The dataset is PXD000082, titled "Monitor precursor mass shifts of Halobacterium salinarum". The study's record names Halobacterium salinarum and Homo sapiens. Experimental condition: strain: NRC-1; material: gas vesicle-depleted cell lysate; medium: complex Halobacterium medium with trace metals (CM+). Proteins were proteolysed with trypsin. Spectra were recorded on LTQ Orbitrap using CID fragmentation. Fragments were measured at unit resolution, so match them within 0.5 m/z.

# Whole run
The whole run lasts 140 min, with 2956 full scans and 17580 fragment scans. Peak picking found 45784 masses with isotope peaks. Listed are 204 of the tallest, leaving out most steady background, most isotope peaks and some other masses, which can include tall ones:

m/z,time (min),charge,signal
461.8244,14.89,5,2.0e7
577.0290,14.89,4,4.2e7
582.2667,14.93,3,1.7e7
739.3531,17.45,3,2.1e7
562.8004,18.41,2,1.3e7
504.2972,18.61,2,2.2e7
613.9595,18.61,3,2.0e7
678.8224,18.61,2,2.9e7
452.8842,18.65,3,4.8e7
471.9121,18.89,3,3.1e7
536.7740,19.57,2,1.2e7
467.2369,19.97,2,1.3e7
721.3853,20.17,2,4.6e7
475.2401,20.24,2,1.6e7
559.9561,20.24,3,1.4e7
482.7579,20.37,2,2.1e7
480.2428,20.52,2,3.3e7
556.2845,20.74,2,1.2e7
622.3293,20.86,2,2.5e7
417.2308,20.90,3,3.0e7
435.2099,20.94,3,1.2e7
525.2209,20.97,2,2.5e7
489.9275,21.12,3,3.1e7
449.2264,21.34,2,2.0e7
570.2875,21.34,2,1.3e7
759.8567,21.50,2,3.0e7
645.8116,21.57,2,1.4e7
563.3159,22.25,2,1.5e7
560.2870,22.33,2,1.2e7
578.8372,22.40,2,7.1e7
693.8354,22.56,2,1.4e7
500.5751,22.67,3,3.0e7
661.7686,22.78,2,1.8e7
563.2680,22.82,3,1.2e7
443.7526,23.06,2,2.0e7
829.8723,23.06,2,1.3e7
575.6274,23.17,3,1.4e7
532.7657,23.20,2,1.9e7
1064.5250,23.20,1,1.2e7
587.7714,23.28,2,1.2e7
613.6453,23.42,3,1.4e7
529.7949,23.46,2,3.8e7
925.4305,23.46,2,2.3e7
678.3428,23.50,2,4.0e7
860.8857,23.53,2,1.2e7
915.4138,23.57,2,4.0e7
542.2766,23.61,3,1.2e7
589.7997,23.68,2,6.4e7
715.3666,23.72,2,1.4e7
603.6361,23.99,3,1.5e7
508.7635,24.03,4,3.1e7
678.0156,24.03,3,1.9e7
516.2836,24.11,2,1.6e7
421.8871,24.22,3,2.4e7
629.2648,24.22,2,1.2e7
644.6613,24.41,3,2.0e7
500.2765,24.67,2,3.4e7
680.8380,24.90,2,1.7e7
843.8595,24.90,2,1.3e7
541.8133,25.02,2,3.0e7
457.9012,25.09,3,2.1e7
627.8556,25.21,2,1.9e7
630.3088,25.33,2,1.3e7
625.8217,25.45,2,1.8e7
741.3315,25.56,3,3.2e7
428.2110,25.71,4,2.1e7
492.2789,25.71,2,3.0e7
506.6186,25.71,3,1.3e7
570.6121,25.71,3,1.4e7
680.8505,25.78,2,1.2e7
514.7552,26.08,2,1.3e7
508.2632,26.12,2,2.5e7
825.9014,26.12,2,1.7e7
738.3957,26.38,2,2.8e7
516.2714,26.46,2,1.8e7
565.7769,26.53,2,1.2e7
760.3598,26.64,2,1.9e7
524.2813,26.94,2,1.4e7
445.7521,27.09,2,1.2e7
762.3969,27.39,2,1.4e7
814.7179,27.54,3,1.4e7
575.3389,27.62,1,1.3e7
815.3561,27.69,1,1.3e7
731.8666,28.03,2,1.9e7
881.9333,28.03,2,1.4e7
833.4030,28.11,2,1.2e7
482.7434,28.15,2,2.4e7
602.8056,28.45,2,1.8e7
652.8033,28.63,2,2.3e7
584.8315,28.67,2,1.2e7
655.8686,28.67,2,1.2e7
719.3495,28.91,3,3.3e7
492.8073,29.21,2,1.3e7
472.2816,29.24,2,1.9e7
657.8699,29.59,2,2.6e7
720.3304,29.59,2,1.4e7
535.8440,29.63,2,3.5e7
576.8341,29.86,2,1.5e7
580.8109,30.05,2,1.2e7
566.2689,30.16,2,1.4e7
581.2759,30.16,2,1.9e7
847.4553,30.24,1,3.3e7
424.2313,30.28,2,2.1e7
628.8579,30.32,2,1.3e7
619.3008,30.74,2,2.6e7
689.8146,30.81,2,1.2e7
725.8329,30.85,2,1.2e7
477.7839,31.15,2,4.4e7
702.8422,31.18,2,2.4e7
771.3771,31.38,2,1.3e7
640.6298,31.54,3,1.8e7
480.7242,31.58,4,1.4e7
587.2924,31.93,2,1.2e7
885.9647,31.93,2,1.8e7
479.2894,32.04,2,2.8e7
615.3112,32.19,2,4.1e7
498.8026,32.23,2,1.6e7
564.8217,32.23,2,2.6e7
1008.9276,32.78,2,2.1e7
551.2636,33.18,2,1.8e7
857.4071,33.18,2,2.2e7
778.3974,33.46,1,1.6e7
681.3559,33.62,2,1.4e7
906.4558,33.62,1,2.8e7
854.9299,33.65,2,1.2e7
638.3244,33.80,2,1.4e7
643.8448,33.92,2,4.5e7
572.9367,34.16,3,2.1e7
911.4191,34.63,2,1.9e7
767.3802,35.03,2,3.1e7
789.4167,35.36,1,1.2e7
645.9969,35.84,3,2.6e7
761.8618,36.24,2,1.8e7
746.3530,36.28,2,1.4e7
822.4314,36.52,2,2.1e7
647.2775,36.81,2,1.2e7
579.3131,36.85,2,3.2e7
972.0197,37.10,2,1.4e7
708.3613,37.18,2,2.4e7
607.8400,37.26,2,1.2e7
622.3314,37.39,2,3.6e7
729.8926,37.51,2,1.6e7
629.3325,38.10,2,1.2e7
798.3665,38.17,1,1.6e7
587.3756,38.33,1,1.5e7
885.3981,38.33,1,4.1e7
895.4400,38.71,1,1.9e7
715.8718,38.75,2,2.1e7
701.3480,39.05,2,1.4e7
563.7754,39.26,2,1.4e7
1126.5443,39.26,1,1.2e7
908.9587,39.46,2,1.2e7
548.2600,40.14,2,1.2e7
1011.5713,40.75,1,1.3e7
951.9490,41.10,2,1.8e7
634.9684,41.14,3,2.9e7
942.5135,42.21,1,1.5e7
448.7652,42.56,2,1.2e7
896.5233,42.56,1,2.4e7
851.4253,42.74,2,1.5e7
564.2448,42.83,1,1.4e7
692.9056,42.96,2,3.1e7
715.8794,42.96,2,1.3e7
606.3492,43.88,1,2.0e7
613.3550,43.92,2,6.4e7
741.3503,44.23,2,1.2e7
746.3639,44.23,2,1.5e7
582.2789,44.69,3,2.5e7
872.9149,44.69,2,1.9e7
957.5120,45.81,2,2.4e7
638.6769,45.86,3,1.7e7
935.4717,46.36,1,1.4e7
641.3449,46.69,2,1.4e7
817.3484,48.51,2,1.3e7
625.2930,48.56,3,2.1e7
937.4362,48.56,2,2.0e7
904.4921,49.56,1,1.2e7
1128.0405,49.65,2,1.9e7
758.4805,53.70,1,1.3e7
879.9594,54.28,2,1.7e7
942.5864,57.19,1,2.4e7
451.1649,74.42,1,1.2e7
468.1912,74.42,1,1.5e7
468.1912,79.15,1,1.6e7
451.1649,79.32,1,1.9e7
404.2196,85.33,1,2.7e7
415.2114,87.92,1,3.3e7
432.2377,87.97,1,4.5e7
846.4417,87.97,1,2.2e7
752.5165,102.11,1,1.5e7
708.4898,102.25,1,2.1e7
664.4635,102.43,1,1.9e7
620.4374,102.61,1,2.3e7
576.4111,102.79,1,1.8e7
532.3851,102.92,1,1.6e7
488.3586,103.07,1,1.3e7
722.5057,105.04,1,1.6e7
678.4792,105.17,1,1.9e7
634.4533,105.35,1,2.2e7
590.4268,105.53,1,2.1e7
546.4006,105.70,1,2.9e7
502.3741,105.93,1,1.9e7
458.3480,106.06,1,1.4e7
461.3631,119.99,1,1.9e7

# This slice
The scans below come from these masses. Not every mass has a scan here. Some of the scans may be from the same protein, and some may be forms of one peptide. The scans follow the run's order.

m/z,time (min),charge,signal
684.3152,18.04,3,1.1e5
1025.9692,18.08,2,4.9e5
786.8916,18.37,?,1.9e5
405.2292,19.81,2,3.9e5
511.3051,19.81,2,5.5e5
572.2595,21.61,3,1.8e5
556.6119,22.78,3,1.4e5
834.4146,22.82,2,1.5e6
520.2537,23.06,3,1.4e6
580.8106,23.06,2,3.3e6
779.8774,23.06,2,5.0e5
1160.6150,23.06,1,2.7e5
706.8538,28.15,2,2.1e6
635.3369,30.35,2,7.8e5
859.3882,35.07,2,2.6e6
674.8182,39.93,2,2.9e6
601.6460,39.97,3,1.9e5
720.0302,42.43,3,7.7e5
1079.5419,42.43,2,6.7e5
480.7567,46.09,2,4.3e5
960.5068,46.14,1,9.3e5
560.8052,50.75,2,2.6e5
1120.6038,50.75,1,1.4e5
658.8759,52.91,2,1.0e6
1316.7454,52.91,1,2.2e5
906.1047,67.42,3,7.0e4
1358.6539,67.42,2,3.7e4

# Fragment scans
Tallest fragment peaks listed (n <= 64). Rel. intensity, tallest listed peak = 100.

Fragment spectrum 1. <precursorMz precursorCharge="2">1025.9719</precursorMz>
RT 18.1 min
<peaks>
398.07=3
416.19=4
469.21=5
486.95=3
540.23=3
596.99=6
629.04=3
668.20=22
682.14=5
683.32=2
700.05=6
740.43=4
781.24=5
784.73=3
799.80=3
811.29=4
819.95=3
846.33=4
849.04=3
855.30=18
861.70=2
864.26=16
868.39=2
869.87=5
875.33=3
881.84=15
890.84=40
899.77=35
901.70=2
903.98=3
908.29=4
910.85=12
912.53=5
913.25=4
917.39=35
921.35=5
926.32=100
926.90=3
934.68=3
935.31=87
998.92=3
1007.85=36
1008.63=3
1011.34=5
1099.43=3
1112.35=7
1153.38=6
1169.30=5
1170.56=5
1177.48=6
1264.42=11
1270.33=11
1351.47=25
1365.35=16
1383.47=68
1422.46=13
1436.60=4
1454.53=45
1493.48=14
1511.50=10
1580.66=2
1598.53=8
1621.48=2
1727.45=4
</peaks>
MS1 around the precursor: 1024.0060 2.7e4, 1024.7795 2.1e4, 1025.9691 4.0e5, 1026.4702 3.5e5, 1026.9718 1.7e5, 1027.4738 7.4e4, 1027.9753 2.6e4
Candidate: TEAGAQAASSHTGTIAGSEAAY, 0.99
Protein: acetate--CoA ligase (ADP-forming) (acdA, A0A510N5S3)
Matched peaks:
<peaks>
398.07=3 unassigned
416.19=4 unassigned
469.21=5 unassigned
486.95=3 unassigned
540.23=3 unassigned
596.99=6 y6
629.04=3 b7
668.20=22 y7
682.14=5 b8-H2O
683.32=2 b8-H2O isotope
700.05=6 b8
740.43=4 unassigned
781.24=5 y8
784.73=3 unassigned
799.80=3 unassigned
811.29=4 y17(2+)
819.95=3 unassigned
846.33=4 a10
849.04=3 unassigned
855.30=18 b19-H2O(2+)
861.70=2 unassigned
864.26=16 y9-H2O or b19(2+)
868.39=2 unassigned
869.87=5 unassigned
875.33=3 y19(2+)
881.84=15 unassigned
890.84=40 b20-H2O(2+)
899.77=35 b20(2+)
901.70=2 unassigned
903.98=3 unassigned
908.29=4 unassigned
910.85=12 y20(2+)
912.53=5 unassigned
913.25=4 unassigned
917.39=35 unassigned
921.35=5 y10-H2O
926.32=100 b21-H2O(2+)
926.90=3 unassigned
934.68=3 unassigned
935.31=87 b21(2+)
998.92=3 unassigned
1007.85=36 unassigned
1008.63=3 unassigned
1011.34=5 b11
1099.43=3 unassigned
1112.35=7 b12
1153.38=6 unassigned
1169.30=5 b13
1170.56=5 unassigned
1177.48=6 y12
1264.42=11 y13
1270.33=11 b14
1351.47=25 y14
1365.35=16 b15-H2O
1383.47=68 b15
1422.46=13 y15
1436.60=4 b16-H2O
1454.53=45 b16
1493.48=14 y16
1511.50=10 b17
1580.66=2 b18-H2O
1598.53=8 b18
1621.48=2 y17
1727.45=4 unassigned
</peaks>

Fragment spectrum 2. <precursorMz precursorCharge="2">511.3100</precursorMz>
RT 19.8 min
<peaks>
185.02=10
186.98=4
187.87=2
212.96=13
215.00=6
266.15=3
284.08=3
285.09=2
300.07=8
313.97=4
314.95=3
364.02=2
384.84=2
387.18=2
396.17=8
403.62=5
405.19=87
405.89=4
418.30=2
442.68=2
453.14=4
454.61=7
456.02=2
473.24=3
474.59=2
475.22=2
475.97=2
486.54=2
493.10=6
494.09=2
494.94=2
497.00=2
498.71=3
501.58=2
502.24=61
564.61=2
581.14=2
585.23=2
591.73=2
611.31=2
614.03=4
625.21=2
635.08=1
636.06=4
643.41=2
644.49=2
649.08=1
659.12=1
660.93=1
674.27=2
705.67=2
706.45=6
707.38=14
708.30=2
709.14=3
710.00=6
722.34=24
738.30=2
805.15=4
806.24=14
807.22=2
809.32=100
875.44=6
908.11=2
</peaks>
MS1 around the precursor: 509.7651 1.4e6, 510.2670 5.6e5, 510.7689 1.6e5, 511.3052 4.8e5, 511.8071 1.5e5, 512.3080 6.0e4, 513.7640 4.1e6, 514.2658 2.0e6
Candidate: IVSPDILHK, 0.90
Protein: acetate--CoA ligase (ADP-forming) (acdA, A0A510N5S3)
Matched peaks:
<peaks>
185.02=10 a2
186.98=4 unassigned
187.87=2 unassigned
212.96=13 b2
215.00=6 unassigned
266.15=3 y2-H2O
284.08=3 y2
285.09=2 unassigned
300.07=8 b3
313.97=4 unassigned
314.95=3 unassigned
364.02=2 unassigned
384.84=2 unassigned
387.18=2 unassigned
396.17=8 y7-H2O(2+)
403.62=5 unassigned
405.19=87 y7(2+)
405.89=4 unassigned
418.30=2 unassigned
442.68=2 unassigned
453.14=4 unassigned
454.61=7 unassigned
456.02=2 unassigned
473.24=3 unassigned
474.59=2 unassigned
475.22=2 unassigned
475.97=2 unassigned
486.54=2 unassigned
493.10=6 unassigned
494.09=2 unassigned
494.94=2 unassigned
497.00=2 unassigned
498.71=3 unassigned
501.58=2 unassigned
502.24=61 p-H2O(2+)
564.61=2 unassigned
581.14=2 unassigned
585.23=2 unassigned
591.73=2 unassigned
611.31=2 unassigned
614.03=4 unassigned
625.21=2 unassigned
635.08=1 unassigned
636.06=4 unassigned
643.41=2 unassigned
644.49=2 unassigned
649.08=1 unassigned
659.12=1 unassigned
660.93=1 unassigned
674.27=2 unassigned
705.67=2 unassigned
706.45=6 unassigned
707.38=14 unassigned
708.30=2 unassigned
709.14=3 unassigned
710.00=6 unassigned
722.34=24 y6
738.30=2 unassigned
805.15=4 unassigned
806.24=14 unassigned
807.22=2 unassigned
809.32=100 y7
875.44=6 b8
908.11=2 unassigned
</peaks>

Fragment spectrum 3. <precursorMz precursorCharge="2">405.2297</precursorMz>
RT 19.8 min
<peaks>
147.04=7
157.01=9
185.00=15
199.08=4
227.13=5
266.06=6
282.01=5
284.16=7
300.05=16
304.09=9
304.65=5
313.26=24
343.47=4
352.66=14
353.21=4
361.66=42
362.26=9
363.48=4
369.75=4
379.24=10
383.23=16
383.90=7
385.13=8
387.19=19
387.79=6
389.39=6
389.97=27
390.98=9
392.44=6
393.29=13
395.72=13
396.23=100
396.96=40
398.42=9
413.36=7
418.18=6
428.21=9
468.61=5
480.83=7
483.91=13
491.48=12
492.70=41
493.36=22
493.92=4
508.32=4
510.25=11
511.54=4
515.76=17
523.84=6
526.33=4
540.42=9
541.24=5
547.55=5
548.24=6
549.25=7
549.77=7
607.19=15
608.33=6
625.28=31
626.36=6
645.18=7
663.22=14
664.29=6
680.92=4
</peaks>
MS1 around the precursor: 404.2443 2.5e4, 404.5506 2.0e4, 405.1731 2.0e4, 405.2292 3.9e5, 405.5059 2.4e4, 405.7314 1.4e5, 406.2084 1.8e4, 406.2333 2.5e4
Against scan 2, the neutral mass is about 212.16 Da lighter. The two peak together, so the shorter may have broken off the longer in the ion source. Recurring here: scan 2's y2. Moved by the same mass: scan 2's b8 to 663.22 (b6 here), y6 to 510.25 (y4 here).
Candidate: SPDILHK, 0.99
Protein: acetate--CoA ligase (ADP-forming) (acdA, A0A510N5S3)
Matched peaks:
<peaks>
147.04=7 y1
157.01=9 a2
185.00=15 b2
199.08=4 unassigned
227.13=5 unassigned
266.06=6 y2-H2O
282.01=5 b3-H2O
284.16=7 y2
300.05=16 b3
304.09=9 unassigned
304.65=5 unassigned
313.26=24 y5(2+)
343.47=4 unassigned
352.66=14 unassigned
353.21=4 unassigned
361.66=42 y6(2+)
362.26=9 unassigned
363.48=4 unassigned
369.75=4 unassigned
379.24=10 y3-H2O
383.23=16 unassigned
383.90=7 unassigned
385.13=8 a4
387.19=19 unassigned
387.79=6 unassigned
389.39=6 unassigned
389.97=27 unassigned
390.98=9 unassigned
392.44=6 unassigned
393.29=13 unassigned
395.72=13 unassigned
396.23=100 p-H2O(2+)
396.96=40 p-NH3(2+)
398.42=9 unassigned
413.36=7 unassigned
418.18=6 unassigned
428.21=9 unassigned
468.61=5 unassigned
480.83=7 unassigned
483.91=13 unassigned
491.48=12 unassigned
492.70=41 unassigned
493.36=22 unassigned
493.92=4 unassigned
508.32=4 unassigned
510.25=11 y4
511.54=4 unassigned
515.76=17 unassigned
523.84=6 unassigned
526.33=4 b5
540.42=9 unassigned
541.24=5 unassigned
547.55=5 unassigned
548.24=6 unassigned
549.25=7 unassigned
549.77=7 unassigned
607.19=15 unassigned
608.33=6 unassigned
625.28=31 y5
626.36=6 y5 isotope
645.18=7 b6-H2O
663.22=14 b6
664.29=6 b6 isotope
680.92=4 unassigned
</peaks>

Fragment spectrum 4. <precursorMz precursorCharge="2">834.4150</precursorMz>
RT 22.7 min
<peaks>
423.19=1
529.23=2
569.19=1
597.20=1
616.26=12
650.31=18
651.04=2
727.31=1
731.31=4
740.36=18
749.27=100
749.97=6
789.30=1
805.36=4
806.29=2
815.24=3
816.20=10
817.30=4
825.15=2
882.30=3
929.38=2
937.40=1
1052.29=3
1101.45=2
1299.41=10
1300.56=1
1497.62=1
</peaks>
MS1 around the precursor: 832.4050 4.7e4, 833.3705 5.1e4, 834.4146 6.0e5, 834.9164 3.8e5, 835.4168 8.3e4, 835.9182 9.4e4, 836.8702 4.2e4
Candidate: GIPTPTGDVVDSPDAAR, 0.99
Protein: acetate--CoA ligase (ADP-forming) (acdA, A0A510N5S3)
Matched peaks:
<peaks>
423.19=1 unassigned
529.23=2 y5
569.19=1 unassigned
597.20=1 unassigned
616.26=12 y6
650.31=18 y13(2+)
651.04=2 unassigned
727.31=1 unassigned
731.31=4 y7
740.36=18 y15-H2O(2+)
749.27=100 y15(2+)
749.97=6 unassigned
789.30=1 unassigned
805.36=4 unassigned
806.29=2 unassigned
815.24=3 unassigned
816.20=10 unassigned
817.30=4 unassigned
825.15=2 unassigned
882.30=3 unassigned
929.38=2 y9
937.40=1 b10
1052.29=3 b11
1101.45=2 unassigned
1299.41=10 y13
1300.56=1 y13 isotope
1497.62=1 unassigned
</peaks>

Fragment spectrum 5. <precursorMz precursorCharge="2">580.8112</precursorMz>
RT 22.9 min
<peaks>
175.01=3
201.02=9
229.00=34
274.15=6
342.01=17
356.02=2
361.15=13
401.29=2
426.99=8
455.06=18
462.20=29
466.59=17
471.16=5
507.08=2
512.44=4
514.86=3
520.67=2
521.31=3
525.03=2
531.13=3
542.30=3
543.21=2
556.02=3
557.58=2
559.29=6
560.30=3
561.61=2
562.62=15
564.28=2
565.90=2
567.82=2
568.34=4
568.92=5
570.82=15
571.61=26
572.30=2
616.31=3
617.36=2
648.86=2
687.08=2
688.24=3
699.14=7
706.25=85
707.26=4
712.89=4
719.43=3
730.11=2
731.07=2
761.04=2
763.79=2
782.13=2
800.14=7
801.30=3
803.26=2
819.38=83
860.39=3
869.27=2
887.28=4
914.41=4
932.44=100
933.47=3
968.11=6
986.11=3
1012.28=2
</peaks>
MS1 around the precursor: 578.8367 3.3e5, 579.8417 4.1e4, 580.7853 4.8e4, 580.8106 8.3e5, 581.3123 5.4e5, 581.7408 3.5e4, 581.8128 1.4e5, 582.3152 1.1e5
Candidate: VEILEDTSVR, 0.99
Protein: acetate--CoA ligase (ADP-forming) (acdA, A0A510N5S3)
Matched peaks:
<peaks>
175.01=3 y1
201.02=9 a2
229.00=34 b2
274.15=6 y2
342.01=17 b3
356.02=2 unassigned
361.15=13 y3
401.29=2 unassigned
426.99=8 unassigned
455.06=18 b4
462.20=29 y4
466.59=17 y8(2+)
471.16=5 unassigned
507.08=2 unassigned
512.44=4 unassigned
514.86=3 unassigned
520.67=2 unassigned
521.31=3 unassigned
525.03=2 unassigned
531.13=3 unassigned
542.30=3 unassigned
543.21=2 unassigned
556.02=3 unassigned
557.58=2 unassigned
559.29=6 y5-H2O
560.30=3 unassigned
561.61=2 unassigned
562.62=15 unassigned
564.28=2 unassigned
565.90=2 unassigned
567.82=2 unassigned
568.34=4 unassigned
568.92=5 unassigned
570.82=15 unassigned
571.61=26 p-H2O(2+)
572.30=2 unassigned
616.31=3 unassigned
617.36=2 unassigned
648.86=2 unassigned
687.08=2 unassigned
688.24=3 y6-H2O
699.14=7 b6
706.25=85 y6
707.26=4 y6 isotope
712.89=4 unassigned
719.43=3 unassigned
730.11=2 unassigned
731.07=2 unassigned
761.04=2 unassigned
763.79=2 unassigned
782.13=2 unassigned
800.14=7 unassigned
801.30=3 unassigned
803.26=2 unassigned
819.38=83 y7
860.39=3 unassigned
869.27=2 b8-H2O
887.28=4 b8
914.41=4 y8-H2O
932.44=100 y8
933.47=3 y8 isotope
968.11=6 unassigned
986.11=3 unassigned
1012.28=2 unassigned
</peaks>

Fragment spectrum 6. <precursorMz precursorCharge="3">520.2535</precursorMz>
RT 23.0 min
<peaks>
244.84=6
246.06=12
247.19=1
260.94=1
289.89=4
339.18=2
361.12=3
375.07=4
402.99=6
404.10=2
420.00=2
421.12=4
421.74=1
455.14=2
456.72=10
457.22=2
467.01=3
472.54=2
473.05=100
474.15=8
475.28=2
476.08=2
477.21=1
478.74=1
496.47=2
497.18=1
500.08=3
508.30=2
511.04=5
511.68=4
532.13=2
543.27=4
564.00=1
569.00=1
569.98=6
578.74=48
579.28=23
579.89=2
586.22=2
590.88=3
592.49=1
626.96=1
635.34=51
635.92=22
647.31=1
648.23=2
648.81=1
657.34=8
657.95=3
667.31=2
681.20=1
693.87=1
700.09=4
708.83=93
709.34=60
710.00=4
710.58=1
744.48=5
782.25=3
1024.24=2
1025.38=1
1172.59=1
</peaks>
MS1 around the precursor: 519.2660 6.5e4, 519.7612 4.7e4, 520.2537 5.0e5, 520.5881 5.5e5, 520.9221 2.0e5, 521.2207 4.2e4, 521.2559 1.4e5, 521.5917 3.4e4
Candidate: AAFIEDAHETIDAR, 0.99
Protein: Probable phosphodiesterase (VNG_0264H, Q9HSF0)
Matched peaks:
<peaks>
244.84=6 unassigned
246.06=12 y2
247.19=1 unassigned
260.94=1 unassigned
289.89=4 unassigned
339.18=2 unassigned
361.12=3 y3
375.07=4 unassigned
402.99=6 b4
404.10=2 b4 isotope
420.00=2 unassigned
421.12=4 y7(2+)
421.74=1 unassigned
455.14=2 unassigned
456.72=10 y8(2+)
457.22=2 unassigned
467.01=3 unassigned
472.54=2 unassigned
473.05=100 y12(3+)
474.15=8 unassigned
475.28=2 unassigned
476.08=2 unassigned
477.21=1 unassigned
478.74=1 unassigned
496.47=2 unassigned
497.18=1 unassigned
500.08=3 unassigned
508.30=2 unassigned
511.04=5 unassigned
511.68=4 unassigned
532.13=2 unassigned
543.27=4 b10(2+)
564.00=1 unassigned
569.00=1 unassigned
569.98=6 unassigned
578.74=48 y10(2+)
579.28=23 unassigned
579.89=2 unassigned
586.22=2 unassigned
590.88=3 b11-H2O(2+)
592.49=1 unassigned
626.96=1 unassigned
635.34=51 y11(2+)
635.92=22 unassigned
647.31=1 unassigned
648.23=2 b12-H2O(2+)
648.81=1 unassigned
657.34=8 b12(2+)
657.95=3 unassigned
667.31=2 unassigned
681.20=1 unassigned
693.87=1 unassigned
700.09=4 unassigned
708.83=93 y12(2+)
709.34=60 unassigned
710.00=4 unassigned
710.58=1 unassigned
744.48=5 y13(2+)
782.25=3 unassigned
1024.24=2 unassigned
1025.38=1 unassigned
1172.59=1 unassigned
</peaks>

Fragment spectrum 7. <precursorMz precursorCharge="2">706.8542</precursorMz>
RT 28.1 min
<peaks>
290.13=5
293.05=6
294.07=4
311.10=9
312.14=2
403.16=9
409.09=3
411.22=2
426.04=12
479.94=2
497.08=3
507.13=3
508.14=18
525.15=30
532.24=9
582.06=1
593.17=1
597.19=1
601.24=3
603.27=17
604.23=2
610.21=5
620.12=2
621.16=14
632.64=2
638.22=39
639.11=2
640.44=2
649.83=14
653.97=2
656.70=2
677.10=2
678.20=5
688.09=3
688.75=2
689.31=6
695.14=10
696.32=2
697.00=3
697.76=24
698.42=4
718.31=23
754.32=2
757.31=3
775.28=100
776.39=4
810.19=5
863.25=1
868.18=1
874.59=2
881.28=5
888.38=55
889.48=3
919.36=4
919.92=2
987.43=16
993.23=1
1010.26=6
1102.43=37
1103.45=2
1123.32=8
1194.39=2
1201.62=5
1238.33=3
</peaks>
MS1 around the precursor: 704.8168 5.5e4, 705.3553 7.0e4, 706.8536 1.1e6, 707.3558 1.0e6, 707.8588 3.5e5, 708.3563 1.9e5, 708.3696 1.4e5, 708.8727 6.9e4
Candidate: NPVDVIGDAEIDR, 0.99
Protein: acetate--CoA ligase (ADP-forming) (acdA, A0A510N5S3)
Matched peaks:
<peaks>
290.13=5 y2
293.05=6 b3-H2O
294.07=4 unassigned
311.10=9 b3
312.14=2 unassigned
403.16=9 y3
409.09=3 b4-NH3
411.22=2 unassigned
426.04=12 b4
479.94=2 unassigned
497.08=3 unassigned
507.13=3 b5-H2O
508.14=18 b5-NH3
525.15=30 b5
532.24=9 y4
582.06=1 unassigned
593.17=1 unassigned
597.19=1 unassigned
601.24=3 y11(2+)
603.27=17 y5
604.23=2 y5 isotope
610.21=5 a6
620.12=2 unassigned
621.16=14 b6-NH3
632.64=2 unassigned
638.22=39 b6
639.11=2 b6 isotope
640.44=2 unassigned
649.83=14 y12(2+)
653.97=2 unassigned
656.70=2 unassigned
677.10=2 unassigned
678.20=5 b7-NH3
688.09=3 unassigned
688.75=2 unassigned
689.31=6 unassigned
695.14=10 unassigned
696.32=2 unassigned
697.00=3 unassigned
697.76=24 p-H2O(2+)
698.42=4 unassigned
718.31=23 y6
754.32=2 unassigned
757.31=3 y7-H2O
775.28=100 y7
776.39=4 y7 isotope
810.19=5 b8
863.25=1 unassigned
868.18=1 unassigned
874.59=2 unassigned
881.28=5 b9
888.38=55 y8
889.48=3 y8 isotope
919.36=4 unassigned
919.92=2 unassigned
987.43=16 y9
993.23=1 unassigned
1010.26=6 b10
1102.43=37 y10
1103.45=2 y10 isotope
1123.32=8 unassigned
1194.39=2 unassigned
1201.62=5 y11
1238.33=3 unassigned
</peaks>

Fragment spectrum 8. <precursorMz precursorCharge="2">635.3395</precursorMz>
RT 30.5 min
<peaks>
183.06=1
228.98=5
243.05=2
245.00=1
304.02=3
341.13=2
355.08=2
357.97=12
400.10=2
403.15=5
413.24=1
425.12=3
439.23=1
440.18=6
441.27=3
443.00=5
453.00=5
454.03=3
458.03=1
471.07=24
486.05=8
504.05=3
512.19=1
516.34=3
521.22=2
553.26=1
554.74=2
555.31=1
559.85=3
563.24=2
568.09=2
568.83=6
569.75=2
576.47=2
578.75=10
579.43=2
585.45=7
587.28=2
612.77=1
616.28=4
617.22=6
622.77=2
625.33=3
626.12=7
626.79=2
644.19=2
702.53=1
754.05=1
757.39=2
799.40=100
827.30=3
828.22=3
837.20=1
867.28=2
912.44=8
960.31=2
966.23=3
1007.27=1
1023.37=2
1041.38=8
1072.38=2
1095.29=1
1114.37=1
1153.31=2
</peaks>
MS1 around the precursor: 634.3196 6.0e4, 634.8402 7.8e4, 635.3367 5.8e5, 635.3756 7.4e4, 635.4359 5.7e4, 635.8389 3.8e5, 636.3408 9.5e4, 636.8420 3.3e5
Candidate: IDELPDALVER, 0.99
Protein: Phenylalanine--tRNA ligase alpha subunit (pheS, Q9HMK4)
Matched peaks:
<peaks>
183.06=1 unassigned
228.98=5 b2
243.05=2 unassigned
245.00=1 unassigned
304.02=3 y2
341.13=2 unassigned
355.08=2 unassigned
357.97=12 b3
400.10=2 unassigned
403.15=5 y3
413.24=1 unassigned
425.12=3 unassigned
439.23=1 unassigned
440.18=6 unassigned
441.27=3 unassigned
443.00=5 unassigned
453.00=5 b4-H2O
454.03=3 unassigned
458.03=1 unassigned
471.07=24 b4
486.05=8 unassigned
504.05=3 unassigned
512.19=1 unassigned
516.34=3 y4
521.22=2 y9(2+)
553.26=1 unassigned
554.74=2 unassigned
555.31=1 unassigned
559.85=3 unassigned
563.24=2 unassigned
568.09=2 b5
568.83=6 unassigned
569.75=2 unassigned
576.47=2 unassigned
578.75=10 y10(2+)
579.43=2 unassigned
585.45=7 unassigned
587.28=2 y5
612.77=1 unassigned
616.28=4 unassigned
617.22=6 unassigned
622.77=2 unassigned
625.33=3 unassigned
626.12=7 unassigned
626.79=2 unassigned
644.19=2 unassigned
702.53=1 unassigned
754.05=1 unassigned
757.39=2 unassigned
799.40=100 y7
827.30=3 unassigned
828.22=3 unassigned
837.20=1 unassigned
867.28=2 b8
912.44=8 y8
960.31=2 unassigned
966.23=3 b9
1007.27=1 unassigned
1023.37=2 unassigned
1041.38=8 y9
1072.38=2 unassigned
1095.29=1 unassigned
1114.37=1 unassigned
1153.31=2 unassigned
</peaks>

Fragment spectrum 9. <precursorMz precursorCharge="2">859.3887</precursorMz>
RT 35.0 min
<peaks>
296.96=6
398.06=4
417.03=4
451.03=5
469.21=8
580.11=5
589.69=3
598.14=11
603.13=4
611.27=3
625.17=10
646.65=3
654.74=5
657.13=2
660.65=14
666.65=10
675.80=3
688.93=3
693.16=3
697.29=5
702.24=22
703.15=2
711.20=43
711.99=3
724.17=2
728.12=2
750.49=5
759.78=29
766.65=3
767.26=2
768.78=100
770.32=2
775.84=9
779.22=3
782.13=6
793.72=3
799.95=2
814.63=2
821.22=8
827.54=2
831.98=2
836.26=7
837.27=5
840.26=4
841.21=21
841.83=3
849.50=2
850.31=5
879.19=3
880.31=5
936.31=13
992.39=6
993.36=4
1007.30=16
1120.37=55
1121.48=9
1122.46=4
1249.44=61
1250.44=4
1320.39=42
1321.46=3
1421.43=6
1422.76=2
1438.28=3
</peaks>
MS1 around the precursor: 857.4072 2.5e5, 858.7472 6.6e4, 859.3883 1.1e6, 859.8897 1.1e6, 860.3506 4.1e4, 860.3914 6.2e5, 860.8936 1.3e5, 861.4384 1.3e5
Candidate: AAHPPEFADALEATDY, 0.99
Protein: Probable phosphodiesterase (VNG_0264H, Q9HSF0)
Matched peaks:
<peaks>
296.96=6 y2
398.06=4 y3
417.03=4 unassigned
451.03=5 y4-H2O
469.21=8 y4 or b9(2+)
580.11=5 y5-H2O
589.69=3 unassigned
598.14=11 y5
603.13=4 b6
611.27=3 unassigned
625.17=10 b12(2+)
646.65=3 unassigned
654.74=5 unassigned
657.13=2 unassigned
660.65=14 b13(2+)
666.65=10 unassigned
675.80=3 unassigned
688.93=3 unassigned
693.16=3 y6-H2O
697.29=5 unassigned
702.24=22 b14-H2O(2+)
703.15=2 unassigned
711.20=43 y6
711.99=3 unassigned
724.17=2 unassigned
728.12=2 unassigned
750.49=5 unassigned
759.78=29 b15-H2O(2+)
766.65=3 unassigned
767.26=2 unassigned
768.78=100 b15(2+)
770.32=2 unassigned
775.84=9 unassigned
779.22=3 unassigned
782.13=6 y7
793.72=3 unassigned
799.95=2 unassigned
814.63=2 unassigned
821.22=8 b8
827.54=2 unassigned
831.98=2 unassigned
836.26=7 unassigned
837.27=5 unassigned
840.26=4 unassigned
841.21=21 unassigned
841.83=3 unassigned
849.50=2 unassigned
850.31=5 p-H2O(2+)
879.19=3 y8-H2O
880.31=5 unassigned
936.31=13 b9
992.39=6 unassigned
993.36=4 unassigned
1007.30=16 b10
1120.37=55 b11
1121.48=9 b11 isotope
1122.46=4 unassigned
1249.44=61 b12
1250.44=4 b12 isotope
1320.39=42 b13
1321.46=3 b13 isotope
1421.43=6 unassigned
1422.76=2 unassigned
1438.28=3 unassigned
</peaks>

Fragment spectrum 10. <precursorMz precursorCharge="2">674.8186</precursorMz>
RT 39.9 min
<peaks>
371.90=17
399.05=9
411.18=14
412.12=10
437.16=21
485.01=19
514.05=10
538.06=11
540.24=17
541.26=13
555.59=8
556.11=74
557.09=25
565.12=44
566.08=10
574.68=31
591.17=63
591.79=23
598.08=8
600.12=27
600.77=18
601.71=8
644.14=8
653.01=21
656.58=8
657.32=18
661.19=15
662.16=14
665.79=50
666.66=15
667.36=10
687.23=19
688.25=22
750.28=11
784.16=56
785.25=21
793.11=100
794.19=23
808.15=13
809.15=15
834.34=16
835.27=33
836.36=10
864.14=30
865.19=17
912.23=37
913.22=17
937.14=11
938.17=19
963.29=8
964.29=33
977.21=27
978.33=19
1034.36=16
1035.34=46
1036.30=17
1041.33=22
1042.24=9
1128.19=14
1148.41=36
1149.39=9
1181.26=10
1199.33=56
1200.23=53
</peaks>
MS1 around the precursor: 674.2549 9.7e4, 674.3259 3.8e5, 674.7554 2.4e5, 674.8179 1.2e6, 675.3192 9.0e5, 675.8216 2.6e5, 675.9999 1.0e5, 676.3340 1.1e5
Candidate: unassigned

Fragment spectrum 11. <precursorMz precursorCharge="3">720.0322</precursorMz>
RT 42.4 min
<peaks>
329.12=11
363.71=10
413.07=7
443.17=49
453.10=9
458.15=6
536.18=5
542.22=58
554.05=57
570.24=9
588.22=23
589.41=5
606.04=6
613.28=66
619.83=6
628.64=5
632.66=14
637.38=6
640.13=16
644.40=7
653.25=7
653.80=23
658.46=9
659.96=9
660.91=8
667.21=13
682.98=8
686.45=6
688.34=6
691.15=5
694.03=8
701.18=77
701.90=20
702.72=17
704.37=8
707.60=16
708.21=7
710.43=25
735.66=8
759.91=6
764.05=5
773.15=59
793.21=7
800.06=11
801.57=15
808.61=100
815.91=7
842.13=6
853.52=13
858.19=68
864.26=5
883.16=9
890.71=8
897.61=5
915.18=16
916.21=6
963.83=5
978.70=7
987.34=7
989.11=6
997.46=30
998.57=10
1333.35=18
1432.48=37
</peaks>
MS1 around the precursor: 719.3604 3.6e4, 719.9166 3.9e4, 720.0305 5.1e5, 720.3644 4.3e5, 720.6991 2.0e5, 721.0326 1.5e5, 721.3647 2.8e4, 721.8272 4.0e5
Candidate: AIIDNLSDFDNDVIAVNPGR, 0.99
Protein: acetate--CoA ligase (ADP-forming) (acdA, A0A510N5S3)
Matched peaks:
<peaks>
329.12=11 y3
363.71=10 y7(2+)
413.07=7 b4
443.17=49 y4
453.10=9 unassigned
458.15=6 unassigned
536.18=5 unassigned
542.22=58 y5
554.05=57 unassigned
570.24=9 unassigned
588.22=23 unassigned
589.41=5 unassigned
606.04=6 unassigned
613.28=66 y6
619.83=6 unassigned
628.64=5 unassigned
632.66=14 unassigned
637.38=6 unassigned
640.13=16 unassigned
644.40=7 unassigned
653.25=7 unassigned
653.80=23 unassigned
658.46=9 b12-H2O(2+) or y12(2+)
659.96=9 unassigned
660.91=8 unassigned
667.21=13 b12(2+)
682.98=8 unassigned
686.45=6 unassigned
688.34=6 unassigned
691.15=5 unassigned
694.03=8 unassigned
701.18=77 unassigned
701.90=20 unassigned
702.72=17 unassigned
704.37=8 unassigned
707.60=16 unassigned
708.21=7 unassigned
710.43=25 unassigned
735.66=8 unassigned
759.91=6 y14(2+)
764.05=5 unassigned
773.15=59 b14(2+)
793.21=7 unassigned
800.06=11 b15-H2O(2+)
801.57=15 unassigned
808.61=100 b15(2+)
815.91=7 unassigned
842.13=6 unassigned
853.52=13 unassigned
858.19=68 b16(2+)
864.26=5 unassigned
883.16=9 unassigned
890.71=8 unassigned
897.61=5 unassigned
915.18=16 b17(2+)
916.21=6 unassigned
963.83=5 b18(2+)
978.70=7 unassigned
987.34=7 y18(2+)
989.11=6 unassigned
997.46=30 unassigned
998.57=10 unassigned
1333.35=18 unassigned
1432.48=37 b13
</peaks>

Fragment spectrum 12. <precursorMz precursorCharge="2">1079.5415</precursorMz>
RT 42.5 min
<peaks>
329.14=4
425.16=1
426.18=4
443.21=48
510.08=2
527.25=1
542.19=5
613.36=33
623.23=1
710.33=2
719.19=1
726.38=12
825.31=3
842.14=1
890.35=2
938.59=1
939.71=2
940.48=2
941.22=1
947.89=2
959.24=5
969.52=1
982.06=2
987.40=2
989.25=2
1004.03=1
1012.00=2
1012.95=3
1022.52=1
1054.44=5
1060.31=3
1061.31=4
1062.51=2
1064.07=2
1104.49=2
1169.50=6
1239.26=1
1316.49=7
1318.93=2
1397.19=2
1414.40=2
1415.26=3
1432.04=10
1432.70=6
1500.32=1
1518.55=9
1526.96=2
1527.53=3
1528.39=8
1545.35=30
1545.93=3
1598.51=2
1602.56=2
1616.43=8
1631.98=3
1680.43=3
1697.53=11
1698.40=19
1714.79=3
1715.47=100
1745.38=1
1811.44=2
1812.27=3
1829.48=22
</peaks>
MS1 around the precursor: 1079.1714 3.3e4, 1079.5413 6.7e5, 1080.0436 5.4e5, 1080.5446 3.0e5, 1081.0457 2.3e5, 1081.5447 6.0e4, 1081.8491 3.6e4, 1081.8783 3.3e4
Same neutral mass as scan 11, at another charge and at about the same time. Shared peaks include scan 11's b13, y3, y4, y5, y6 and y18(2+).
Candidate: AIIDNLSDFDNDVIAVNPGR, 0.99
Protein: acetate--CoA ligase (ADP-forming) (acdA, A0A510N5S3)
Matched peaks:
<peaks>
329.14=4 y3
425.16=1 unassigned
426.18=4 y4-NH3
443.21=48 y4
510.08=2 unassigned
527.25=1 unassigned
542.19=5 y5
613.36=33 y6
623.23=1 unassigned
710.33=2 unassigned
719.19=1 unassigned
726.38=12 y7
825.31=3 unassigned
842.14=1 unassigned
890.35=2 unassigned
938.59=1 unassigned
939.71=2 unassigned
940.48=2 unassigned
941.22=1 unassigned
947.89=2 unassigned
959.24=5 unassigned
969.52=1 unassigned
982.06=2 unassigned
987.40=2 y18(2+)
989.25=2 b9
1004.03=1 unassigned
1012.00=2 unassigned
1012.95=3 unassigned
1022.52=1 unassigned
1054.44=5 y10
1060.31=3 unassigned
1061.31=4 unassigned
1062.51=2 unassigned
1064.07=2 unassigned
1104.49=2 unassigned
1169.50=6 y11
1239.26=1 unassigned
1316.49=7 unassigned
1318.93=2 unassigned
1397.19=2 unassigned
1414.40=2 unassigned
1415.26=3 unassigned
1432.04=10 unassigned
1432.70=6 b13
1500.32=1 unassigned
1518.55=9 y14
1526.96=2 unassigned
1527.53=3 b14-H2O
1528.39=8 b14-NH3
1545.35=30 b14
1545.93=3 unassigned
1598.51=2 unassigned
1602.56=2 unassigned
1616.43=8 b15
1631.98=3 unassigned
1680.43=3 unassigned
1697.53=11 b16-H2O
1698.40=19 unassigned
1714.79=3 unassigned
1715.47=100 b16
1745.38=1 unassigned
1811.44=2 unassigned
1812.27=3 unassigned
1829.48=22 b17
</peaks>

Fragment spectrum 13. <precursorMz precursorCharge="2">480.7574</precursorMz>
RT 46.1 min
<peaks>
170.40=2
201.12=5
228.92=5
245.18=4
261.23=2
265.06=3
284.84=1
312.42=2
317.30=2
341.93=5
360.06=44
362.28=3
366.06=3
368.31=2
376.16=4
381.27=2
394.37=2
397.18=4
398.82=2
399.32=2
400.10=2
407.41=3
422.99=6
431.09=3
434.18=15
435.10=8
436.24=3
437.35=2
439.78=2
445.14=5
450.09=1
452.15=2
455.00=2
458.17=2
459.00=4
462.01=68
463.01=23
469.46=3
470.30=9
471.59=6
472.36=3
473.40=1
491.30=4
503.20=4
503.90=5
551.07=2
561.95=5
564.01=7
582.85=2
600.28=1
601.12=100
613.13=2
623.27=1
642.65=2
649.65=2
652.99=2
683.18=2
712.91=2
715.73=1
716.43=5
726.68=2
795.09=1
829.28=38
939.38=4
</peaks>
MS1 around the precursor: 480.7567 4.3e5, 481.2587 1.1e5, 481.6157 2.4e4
Candidate: LGVEAMDLL, 0.98
Protein: acetate--CoA ligase (ADP-forming) (acdA, A0A510N5S3)
Matched peaks:
<peaks>
170.40=2 unassigned
201.12=5 unassigned
228.92=5 unassigned
245.18=4 y2
261.23=2 unassigned
265.06=3 unassigned
284.84=1 unassigned
312.42=2 unassigned
317.30=2 unassigned
341.93=5 unassigned
360.06=44 y3
362.28=3 unassigned
366.06=3 unassigned
368.31=2 unassigned
376.16=4 unassigned
381.27=2 b4-H2O
394.37=2 unassigned
397.18=4 unassigned
398.82=2 unassigned
399.32=2 unassigned
400.10=2 unassigned
407.41=3 unassigned
422.99=6 unassigned
431.09=3 unassigned
434.18=15 unassigned
435.10=8 unassigned
436.24=3 unassigned
437.35=2 unassigned
439.78=2 unassigned
445.14=5 unassigned
450.09=1 unassigned
452.15=2 b5-H2O
455.00=2 unassigned
458.17=2 unassigned
459.00=4 unassigned
462.01=68 unassigned
463.01=23 unassigned
469.46=3 unassigned
470.30=9 b5
471.59=6 unassigned
472.36=3 unassigned
473.40=1 unassigned
491.30=4 y4
503.20=4 unassigned
503.90=5 unassigned
551.07=2 unassigned
561.95=5 unassigned
564.01=7 unassigned
582.85=2 unassigned
600.28=1 unassigned
601.12=100 b6
613.13=2 unassigned
623.27=1 unassigned
642.65=2 unassigned
649.65=2 unassigned
652.99=2 unassigned
683.18=2 unassigned
712.91=2 unassigned
715.73=1 unassigned
716.43=5 b7
726.68=2 unassigned
795.09=1 unassigned
829.28=38 b8
939.38=4 unassigned
</peaks>

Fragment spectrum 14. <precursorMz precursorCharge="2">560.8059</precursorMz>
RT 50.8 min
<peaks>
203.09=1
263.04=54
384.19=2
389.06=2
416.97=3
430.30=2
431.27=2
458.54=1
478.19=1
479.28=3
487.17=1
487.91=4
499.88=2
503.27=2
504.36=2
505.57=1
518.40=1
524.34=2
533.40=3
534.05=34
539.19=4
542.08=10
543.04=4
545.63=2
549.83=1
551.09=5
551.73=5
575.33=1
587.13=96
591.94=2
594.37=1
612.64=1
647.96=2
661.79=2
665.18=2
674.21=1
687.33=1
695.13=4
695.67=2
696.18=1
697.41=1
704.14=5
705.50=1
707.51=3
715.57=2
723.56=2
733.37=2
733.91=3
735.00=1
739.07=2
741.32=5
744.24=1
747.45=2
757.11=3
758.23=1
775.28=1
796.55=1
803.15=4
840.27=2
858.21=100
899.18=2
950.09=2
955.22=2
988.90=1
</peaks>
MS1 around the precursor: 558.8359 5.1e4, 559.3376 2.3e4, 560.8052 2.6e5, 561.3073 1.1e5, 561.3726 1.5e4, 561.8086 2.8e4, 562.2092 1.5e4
Candidate: VAFVGIDGVPF, 0.98
Protein: Probable phosphodiesterase (VNG_0264H, Q9HSF0)
Matched peaks:
<peaks>
203.09=1 unassigned
263.04=54 y2
384.19=2 unassigned
389.06=2 a4
416.97=3 b4
430.30=2 unassigned
431.27=2 unassigned
458.54=1 unassigned
478.19=1 unassigned
479.28=3 unassigned
487.17=1 unassigned
487.91=4 unassigned
499.88=2 unassigned
503.27=2 unassigned
504.36=2 unassigned
505.57=1 unassigned
518.40=1 unassigned
524.34=2 unassigned
533.40=3 unassigned
534.05=34 y5
539.19=4 unassigned
542.08=10 unassigned
543.04=4 unassigned
545.63=2 unassigned
549.83=1 unassigned
551.09=5 unassigned
551.73=5 p-H2O(2+)
575.33=1 unassigned
587.13=96 b6
591.94=2 unassigned
594.37=1 unassigned
612.64=1 unassigned
647.96=2 unassigned
661.79=2 unassigned
665.18=2 unassigned
674.21=1 unassigned
687.33=1 unassigned
695.13=4 unassigned
695.67=2 unassigned
696.18=1 unassigned
697.41=1 unassigned
704.14=5 y7
705.50=1 unassigned
707.51=3 unassigned
715.57=2 unassigned
723.56=2 unassigned
733.37=2 unassigned
733.91=3 unassigned
735.00=1 unassigned
739.07=2 unassigned
741.32=5 b8-H2O
744.24=1 unassigned
747.45=2 unassigned
757.11=3 unassigned
758.23=1 unassigned
775.28=1 unassigned
796.55=1 unassigned
803.15=4 y8
840.27=2 b9-H2O
858.21=100 b9
899.18=2 unassigned
950.09=2 unassigned
955.22=2 unassigned
988.90=1 unassigned
</peaks>

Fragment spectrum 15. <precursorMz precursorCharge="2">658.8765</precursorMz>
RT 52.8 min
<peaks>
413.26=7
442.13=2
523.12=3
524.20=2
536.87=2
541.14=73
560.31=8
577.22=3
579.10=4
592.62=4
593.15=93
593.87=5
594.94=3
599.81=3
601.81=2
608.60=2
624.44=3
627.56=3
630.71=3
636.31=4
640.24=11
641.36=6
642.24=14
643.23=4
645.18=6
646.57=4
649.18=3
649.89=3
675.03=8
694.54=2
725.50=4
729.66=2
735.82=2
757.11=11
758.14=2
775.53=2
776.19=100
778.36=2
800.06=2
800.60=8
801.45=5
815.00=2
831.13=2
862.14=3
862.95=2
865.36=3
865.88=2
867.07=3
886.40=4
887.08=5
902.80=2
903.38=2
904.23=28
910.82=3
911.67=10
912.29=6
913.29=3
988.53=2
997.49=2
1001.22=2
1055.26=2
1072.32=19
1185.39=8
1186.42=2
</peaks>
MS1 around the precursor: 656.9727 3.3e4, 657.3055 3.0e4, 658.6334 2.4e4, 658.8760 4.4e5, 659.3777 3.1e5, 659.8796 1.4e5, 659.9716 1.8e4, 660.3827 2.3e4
Candidate: LSQLVTDFPAIL, 0.99
Protein: acetate--CoA ligase (ADP-forming) (acdA, A0A510N5S3)
Matched peaks:
<peaks>
413.26=7 y4
442.13=2 b4
523.12=3 b5-H2O
524.20=2 unassigned
536.87=2 unassigned
541.14=73 b5
560.31=8 y5
577.22=3 unassigned
579.10=4 unassigned
592.62=4 unassigned
593.15=93 unassigned
593.87=5 unassigned
594.94=3 unassigned
599.81=3 unassigned
601.81=2 unassigned
608.60=2 unassigned
624.44=3 unassigned
627.56=3 unassigned
630.71=3 unassigned
636.31=4 unassigned
640.24=11 unassigned
641.36=6 unassigned
642.24=14 b6
643.23=4 b6 isotope
645.18=6 unassigned
646.57=4 unassigned
649.18=3 unassigned
649.89=3 unassigned
675.03=8 y6
694.54=2 unassigned
725.50=4 unassigned
729.66=2 unassigned
735.82=2 unassigned
757.11=11 b7
758.14=2 unassigned
775.53=2 unassigned
776.19=100 y7
778.36=2 unassigned
800.06=2 unassigned
800.60=8 unassigned
801.45=5 unassigned
815.00=2 unassigned
831.13=2 unassigned
862.14=3 unassigned
862.95=2 unassigned
865.36=3 unassigned
865.88=2 unassigned
867.07=3 unassigned
886.40=4 unassigned
887.08=5 unassigned
902.80=2 unassigned
903.38=2 unassigned
904.23=28 b8
910.82=3 unassigned
911.67=10 unassigned
912.29=6 unassigned
913.29=3 unassigned
988.53=2 unassigned
997.49=2 unassigned
1001.22=2 unassigned
1055.26=2 unassigned
1072.32=19 b10
1185.39=8 unassigned
1186.42=2 unassigned
</peaks>

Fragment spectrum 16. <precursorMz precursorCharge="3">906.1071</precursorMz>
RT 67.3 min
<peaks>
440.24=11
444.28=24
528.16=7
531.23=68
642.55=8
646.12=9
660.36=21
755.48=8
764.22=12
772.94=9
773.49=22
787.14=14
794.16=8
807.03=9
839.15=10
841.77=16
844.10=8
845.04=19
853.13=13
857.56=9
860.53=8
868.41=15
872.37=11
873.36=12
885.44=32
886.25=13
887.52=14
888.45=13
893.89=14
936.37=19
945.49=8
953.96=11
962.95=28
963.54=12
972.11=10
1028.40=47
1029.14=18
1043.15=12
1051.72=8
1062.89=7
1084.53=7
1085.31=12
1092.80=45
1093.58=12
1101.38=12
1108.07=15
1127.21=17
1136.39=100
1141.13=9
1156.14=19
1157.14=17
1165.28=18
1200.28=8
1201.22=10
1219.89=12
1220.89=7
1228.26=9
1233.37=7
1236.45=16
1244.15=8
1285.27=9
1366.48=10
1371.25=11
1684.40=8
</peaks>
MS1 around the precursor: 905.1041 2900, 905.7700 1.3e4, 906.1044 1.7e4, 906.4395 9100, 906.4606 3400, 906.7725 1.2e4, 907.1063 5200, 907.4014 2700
Candidate: GSVAADDADAVLAEVSDALTALESPDGR with an M+1 precursor, 0.99
Protein: Probable phosphodiesterase (VNG_0264H, Q9HSF0)
Matched peaks:
<peaks>
440.24=11 unassigned
444.28=24 y4
528.16=7 unassigned
531.23=68 y5
642.55=8 unassigned
646.12=9 unassigned
660.36=21 y6
755.48=8 y7-H2O
764.22=12 unassigned
772.94=9 unassigned
773.49=22 y7
787.14=14 unassigned
794.16=8 b17(2+)
807.03=9 y16-H2O(2+)
839.15=10 unassigned
841.77=16 unassigned
844.10=8 unassigned
845.04=19 unassigned
853.13=13 unassigned
857.56=9 unassigned
860.53=8 unassigned
868.41=15 unassigned
872.37=11 y17(2+)
873.36=12 b10
885.44=32 b19(2+)
886.25=13 unassigned
887.52=14 unassigned
888.45=13 unassigned
893.89=14 unassigned
936.37=19 b20(2+)
945.49=8 y9
953.96=11 unassigned
962.95=28 unassigned
963.54=12 unassigned
972.11=10 b21(2+)
1028.40=47 b22(2+)
1029.14=18 unassigned
1043.15=12 unassigned
1051.72=8 unassigned
1062.89=7 unassigned
1084.53=7 unassigned
1085.31=12 unassigned
1092.80=45 b23(2+)
1093.58=12 unassigned
1101.38=12 unassigned
1108.07=15 y22(2+)
1127.21=17 unassigned
1136.39=100 b24(2+)
1141.13=9 unassigned
1156.14=19 unassigned
1157.14=17 unassigned
1165.28=18 unassigned
1200.28=8 unassigned
1201.22=10 y24(2+)
1219.89=12 unassigned
1220.89=7 unassigned
1228.26=9 unassigned
1233.37=7 unassigned
1236.45=16 y25(2+)
1244.15=8 unassigned
1285.27=9 unassigned
1366.48=10 unassigned
1371.25=11 unassigned
1684.40=8 unassigned
</peaks>

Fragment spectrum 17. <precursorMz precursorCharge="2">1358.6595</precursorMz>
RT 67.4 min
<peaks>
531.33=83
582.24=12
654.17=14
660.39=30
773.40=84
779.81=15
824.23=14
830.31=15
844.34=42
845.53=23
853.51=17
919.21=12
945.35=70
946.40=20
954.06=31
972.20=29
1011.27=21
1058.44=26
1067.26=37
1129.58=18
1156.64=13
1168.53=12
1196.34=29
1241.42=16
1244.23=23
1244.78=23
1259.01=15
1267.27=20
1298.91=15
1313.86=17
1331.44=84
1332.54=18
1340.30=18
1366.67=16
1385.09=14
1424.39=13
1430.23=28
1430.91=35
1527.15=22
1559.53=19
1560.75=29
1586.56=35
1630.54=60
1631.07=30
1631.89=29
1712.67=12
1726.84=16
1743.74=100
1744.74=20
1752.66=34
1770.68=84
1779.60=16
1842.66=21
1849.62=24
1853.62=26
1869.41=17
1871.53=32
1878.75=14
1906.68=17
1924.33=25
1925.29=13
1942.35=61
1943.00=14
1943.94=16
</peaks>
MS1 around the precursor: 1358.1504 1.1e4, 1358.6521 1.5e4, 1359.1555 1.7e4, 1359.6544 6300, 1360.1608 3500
Candidate: GSVAADDADAVLAEVSDALTALESPDGR with an M+1 precursor, 0.99
Protein: Probable phosphodiesterase (VNG_0264H, Q9HSF0)
Matched peaks:
<peaks>
531.33=83 y5
582.24=12 unassigned
654.17=14 unassigned
660.39=30 y6
773.40=84 y7
779.81=15 unassigned
824.23=14 unassigned
830.31=15 unassigned
844.34=42 y8
845.53=23 y8 isotope
853.51=17 unassigned
919.21=12 unassigned
945.35=70 y9
946.40=20 y9 isotope
954.06=31 unassigned
972.20=29 b11
1011.27=21 unassigned
1058.44=26 y10
1067.26=37 b12-H2O
1129.58=18 y11
1156.64=13 b13 or y23-H2O(2+)
1168.53=12 unassigned
1196.34=29 unassigned
1241.42=16 unassigned
1244.23=23 unassigned
1244.78=23 unassigned
1259.01=15 unassigned
1267.27=20 unassigned
1298.91=15 unassigned
1313.86=17 unassigned
1331.44=84 y13
1332.54=18 y13 isotope
1340.30=18 unassigned
1366.67=16 b15-H2O
1385.09=14 unassigned
1424.39=13 unassigned
1430.23=28 unassigned
1430.91=35 y14
1527.15=22 unassigned
1559.53=19 y15
1560.75=29 unassigned
1586.56=35 b17
1630.54=60 y16
1631.07=30 unassigned
1631.89=29 unassigned
1712.67=12 unassigned
1726.84=16 unassigned
1743.74=100 y17
1744.74=20 y17 isotope
1752.66=34 b19-H2O
1770.68=84 b19
1779.60=16 unassigned
1842.66=21 y18
1849.62=24 unassigned
1853.62=26 b20-H2O
1869.41=17 unassigned
1871.53=32 b20
1878.75=14 unassigned
1906.68=17 unassigned
1924.33=25 unassigned
1925.29=13 unassigned
1942.35=61 unassigned
1943.00=14 b21
1943.94=16 b21 isotope
</peaks>

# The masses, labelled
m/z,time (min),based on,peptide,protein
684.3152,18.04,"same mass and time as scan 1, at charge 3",TEAGAQAASSHTGTIAGSEAAY,acdA
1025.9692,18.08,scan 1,TEAGAQAASSHTGTIAGSEAAY,acdA
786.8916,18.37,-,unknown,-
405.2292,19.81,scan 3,SPDILHK,acdA
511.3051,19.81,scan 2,IVSPDILHK,acdA
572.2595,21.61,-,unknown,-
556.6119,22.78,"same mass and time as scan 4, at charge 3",GIPTPTGDVVDSPDAAR,acdA
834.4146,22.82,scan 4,GIPTPTGDVVDSPDAAR,acdA
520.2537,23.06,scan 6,AAFIEDAHETIDAR,Probable phosphodiesterase (Q9HSF0)
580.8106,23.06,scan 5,VEILEDTSVR,acdA
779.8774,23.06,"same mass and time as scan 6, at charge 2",AAFIEDAHETIDAR,Probable phosphodiesterase (Q9HSF0)
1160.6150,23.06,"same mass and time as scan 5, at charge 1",VEILEDTSVR,acdA
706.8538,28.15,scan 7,NPVDVIGDAEIDR,acdA
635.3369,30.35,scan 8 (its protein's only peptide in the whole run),IDELPDALVER,pheS (rests on one peptide)
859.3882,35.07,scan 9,AAHPPEFADALEATDY,Probable phosphodiesterase (Q9HSF0)
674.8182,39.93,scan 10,unknown,-
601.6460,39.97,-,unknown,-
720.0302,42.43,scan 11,AIIDNLSDFDNDVIAVNPGR,acdA
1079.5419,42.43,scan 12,AIIDNLSDFDNDVIAVNPGR,acdA
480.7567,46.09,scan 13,LGVEAMDLL,acdA
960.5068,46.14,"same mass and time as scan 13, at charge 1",LGVEAMDLL,acdA
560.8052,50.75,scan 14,VAFVGIDGVPF,Probable phosphodiesterase (Q9HSF0)
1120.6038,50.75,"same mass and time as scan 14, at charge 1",VAFVGIDGVPF,Probable phosphodiesterase (Q9HSF0)
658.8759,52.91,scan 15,LSQLVTDFPAIL,acdA
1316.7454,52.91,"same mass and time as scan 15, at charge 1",LSQLVTDFPAIL,acdA
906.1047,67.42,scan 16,GSVAADDADAVLAEVSDALTALESPDGR with an M+1 precursor,Probable phosphodiesterase (Q9HSF0)
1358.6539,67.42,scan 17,GSVAADDADAVLAEVSDALTALESPDGR with an M+1 precursor,Probable phosphodiesterase (Q9HSF0)

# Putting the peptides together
- Scans 1, 2, 3, 4, 5, 7, 11, 12, 13 and 15: 9 peptides of acetate--CoA ligase (ADP-forming) (acdA, A0A510N5S3). These scans cover residues 31-50, 244-265, 348-360, 484-492, 496-512, 526-534, 609-618 and 661-672 of its 700 residues.
- Scans 6, 9, 14, 16 and 17: 4 peptides of Probable phosphodiesterase (VNG_0264H, Q9HSF0). These scans cover residues 15-25, 143-158, 173-186 and 319-346 of its 452 residues.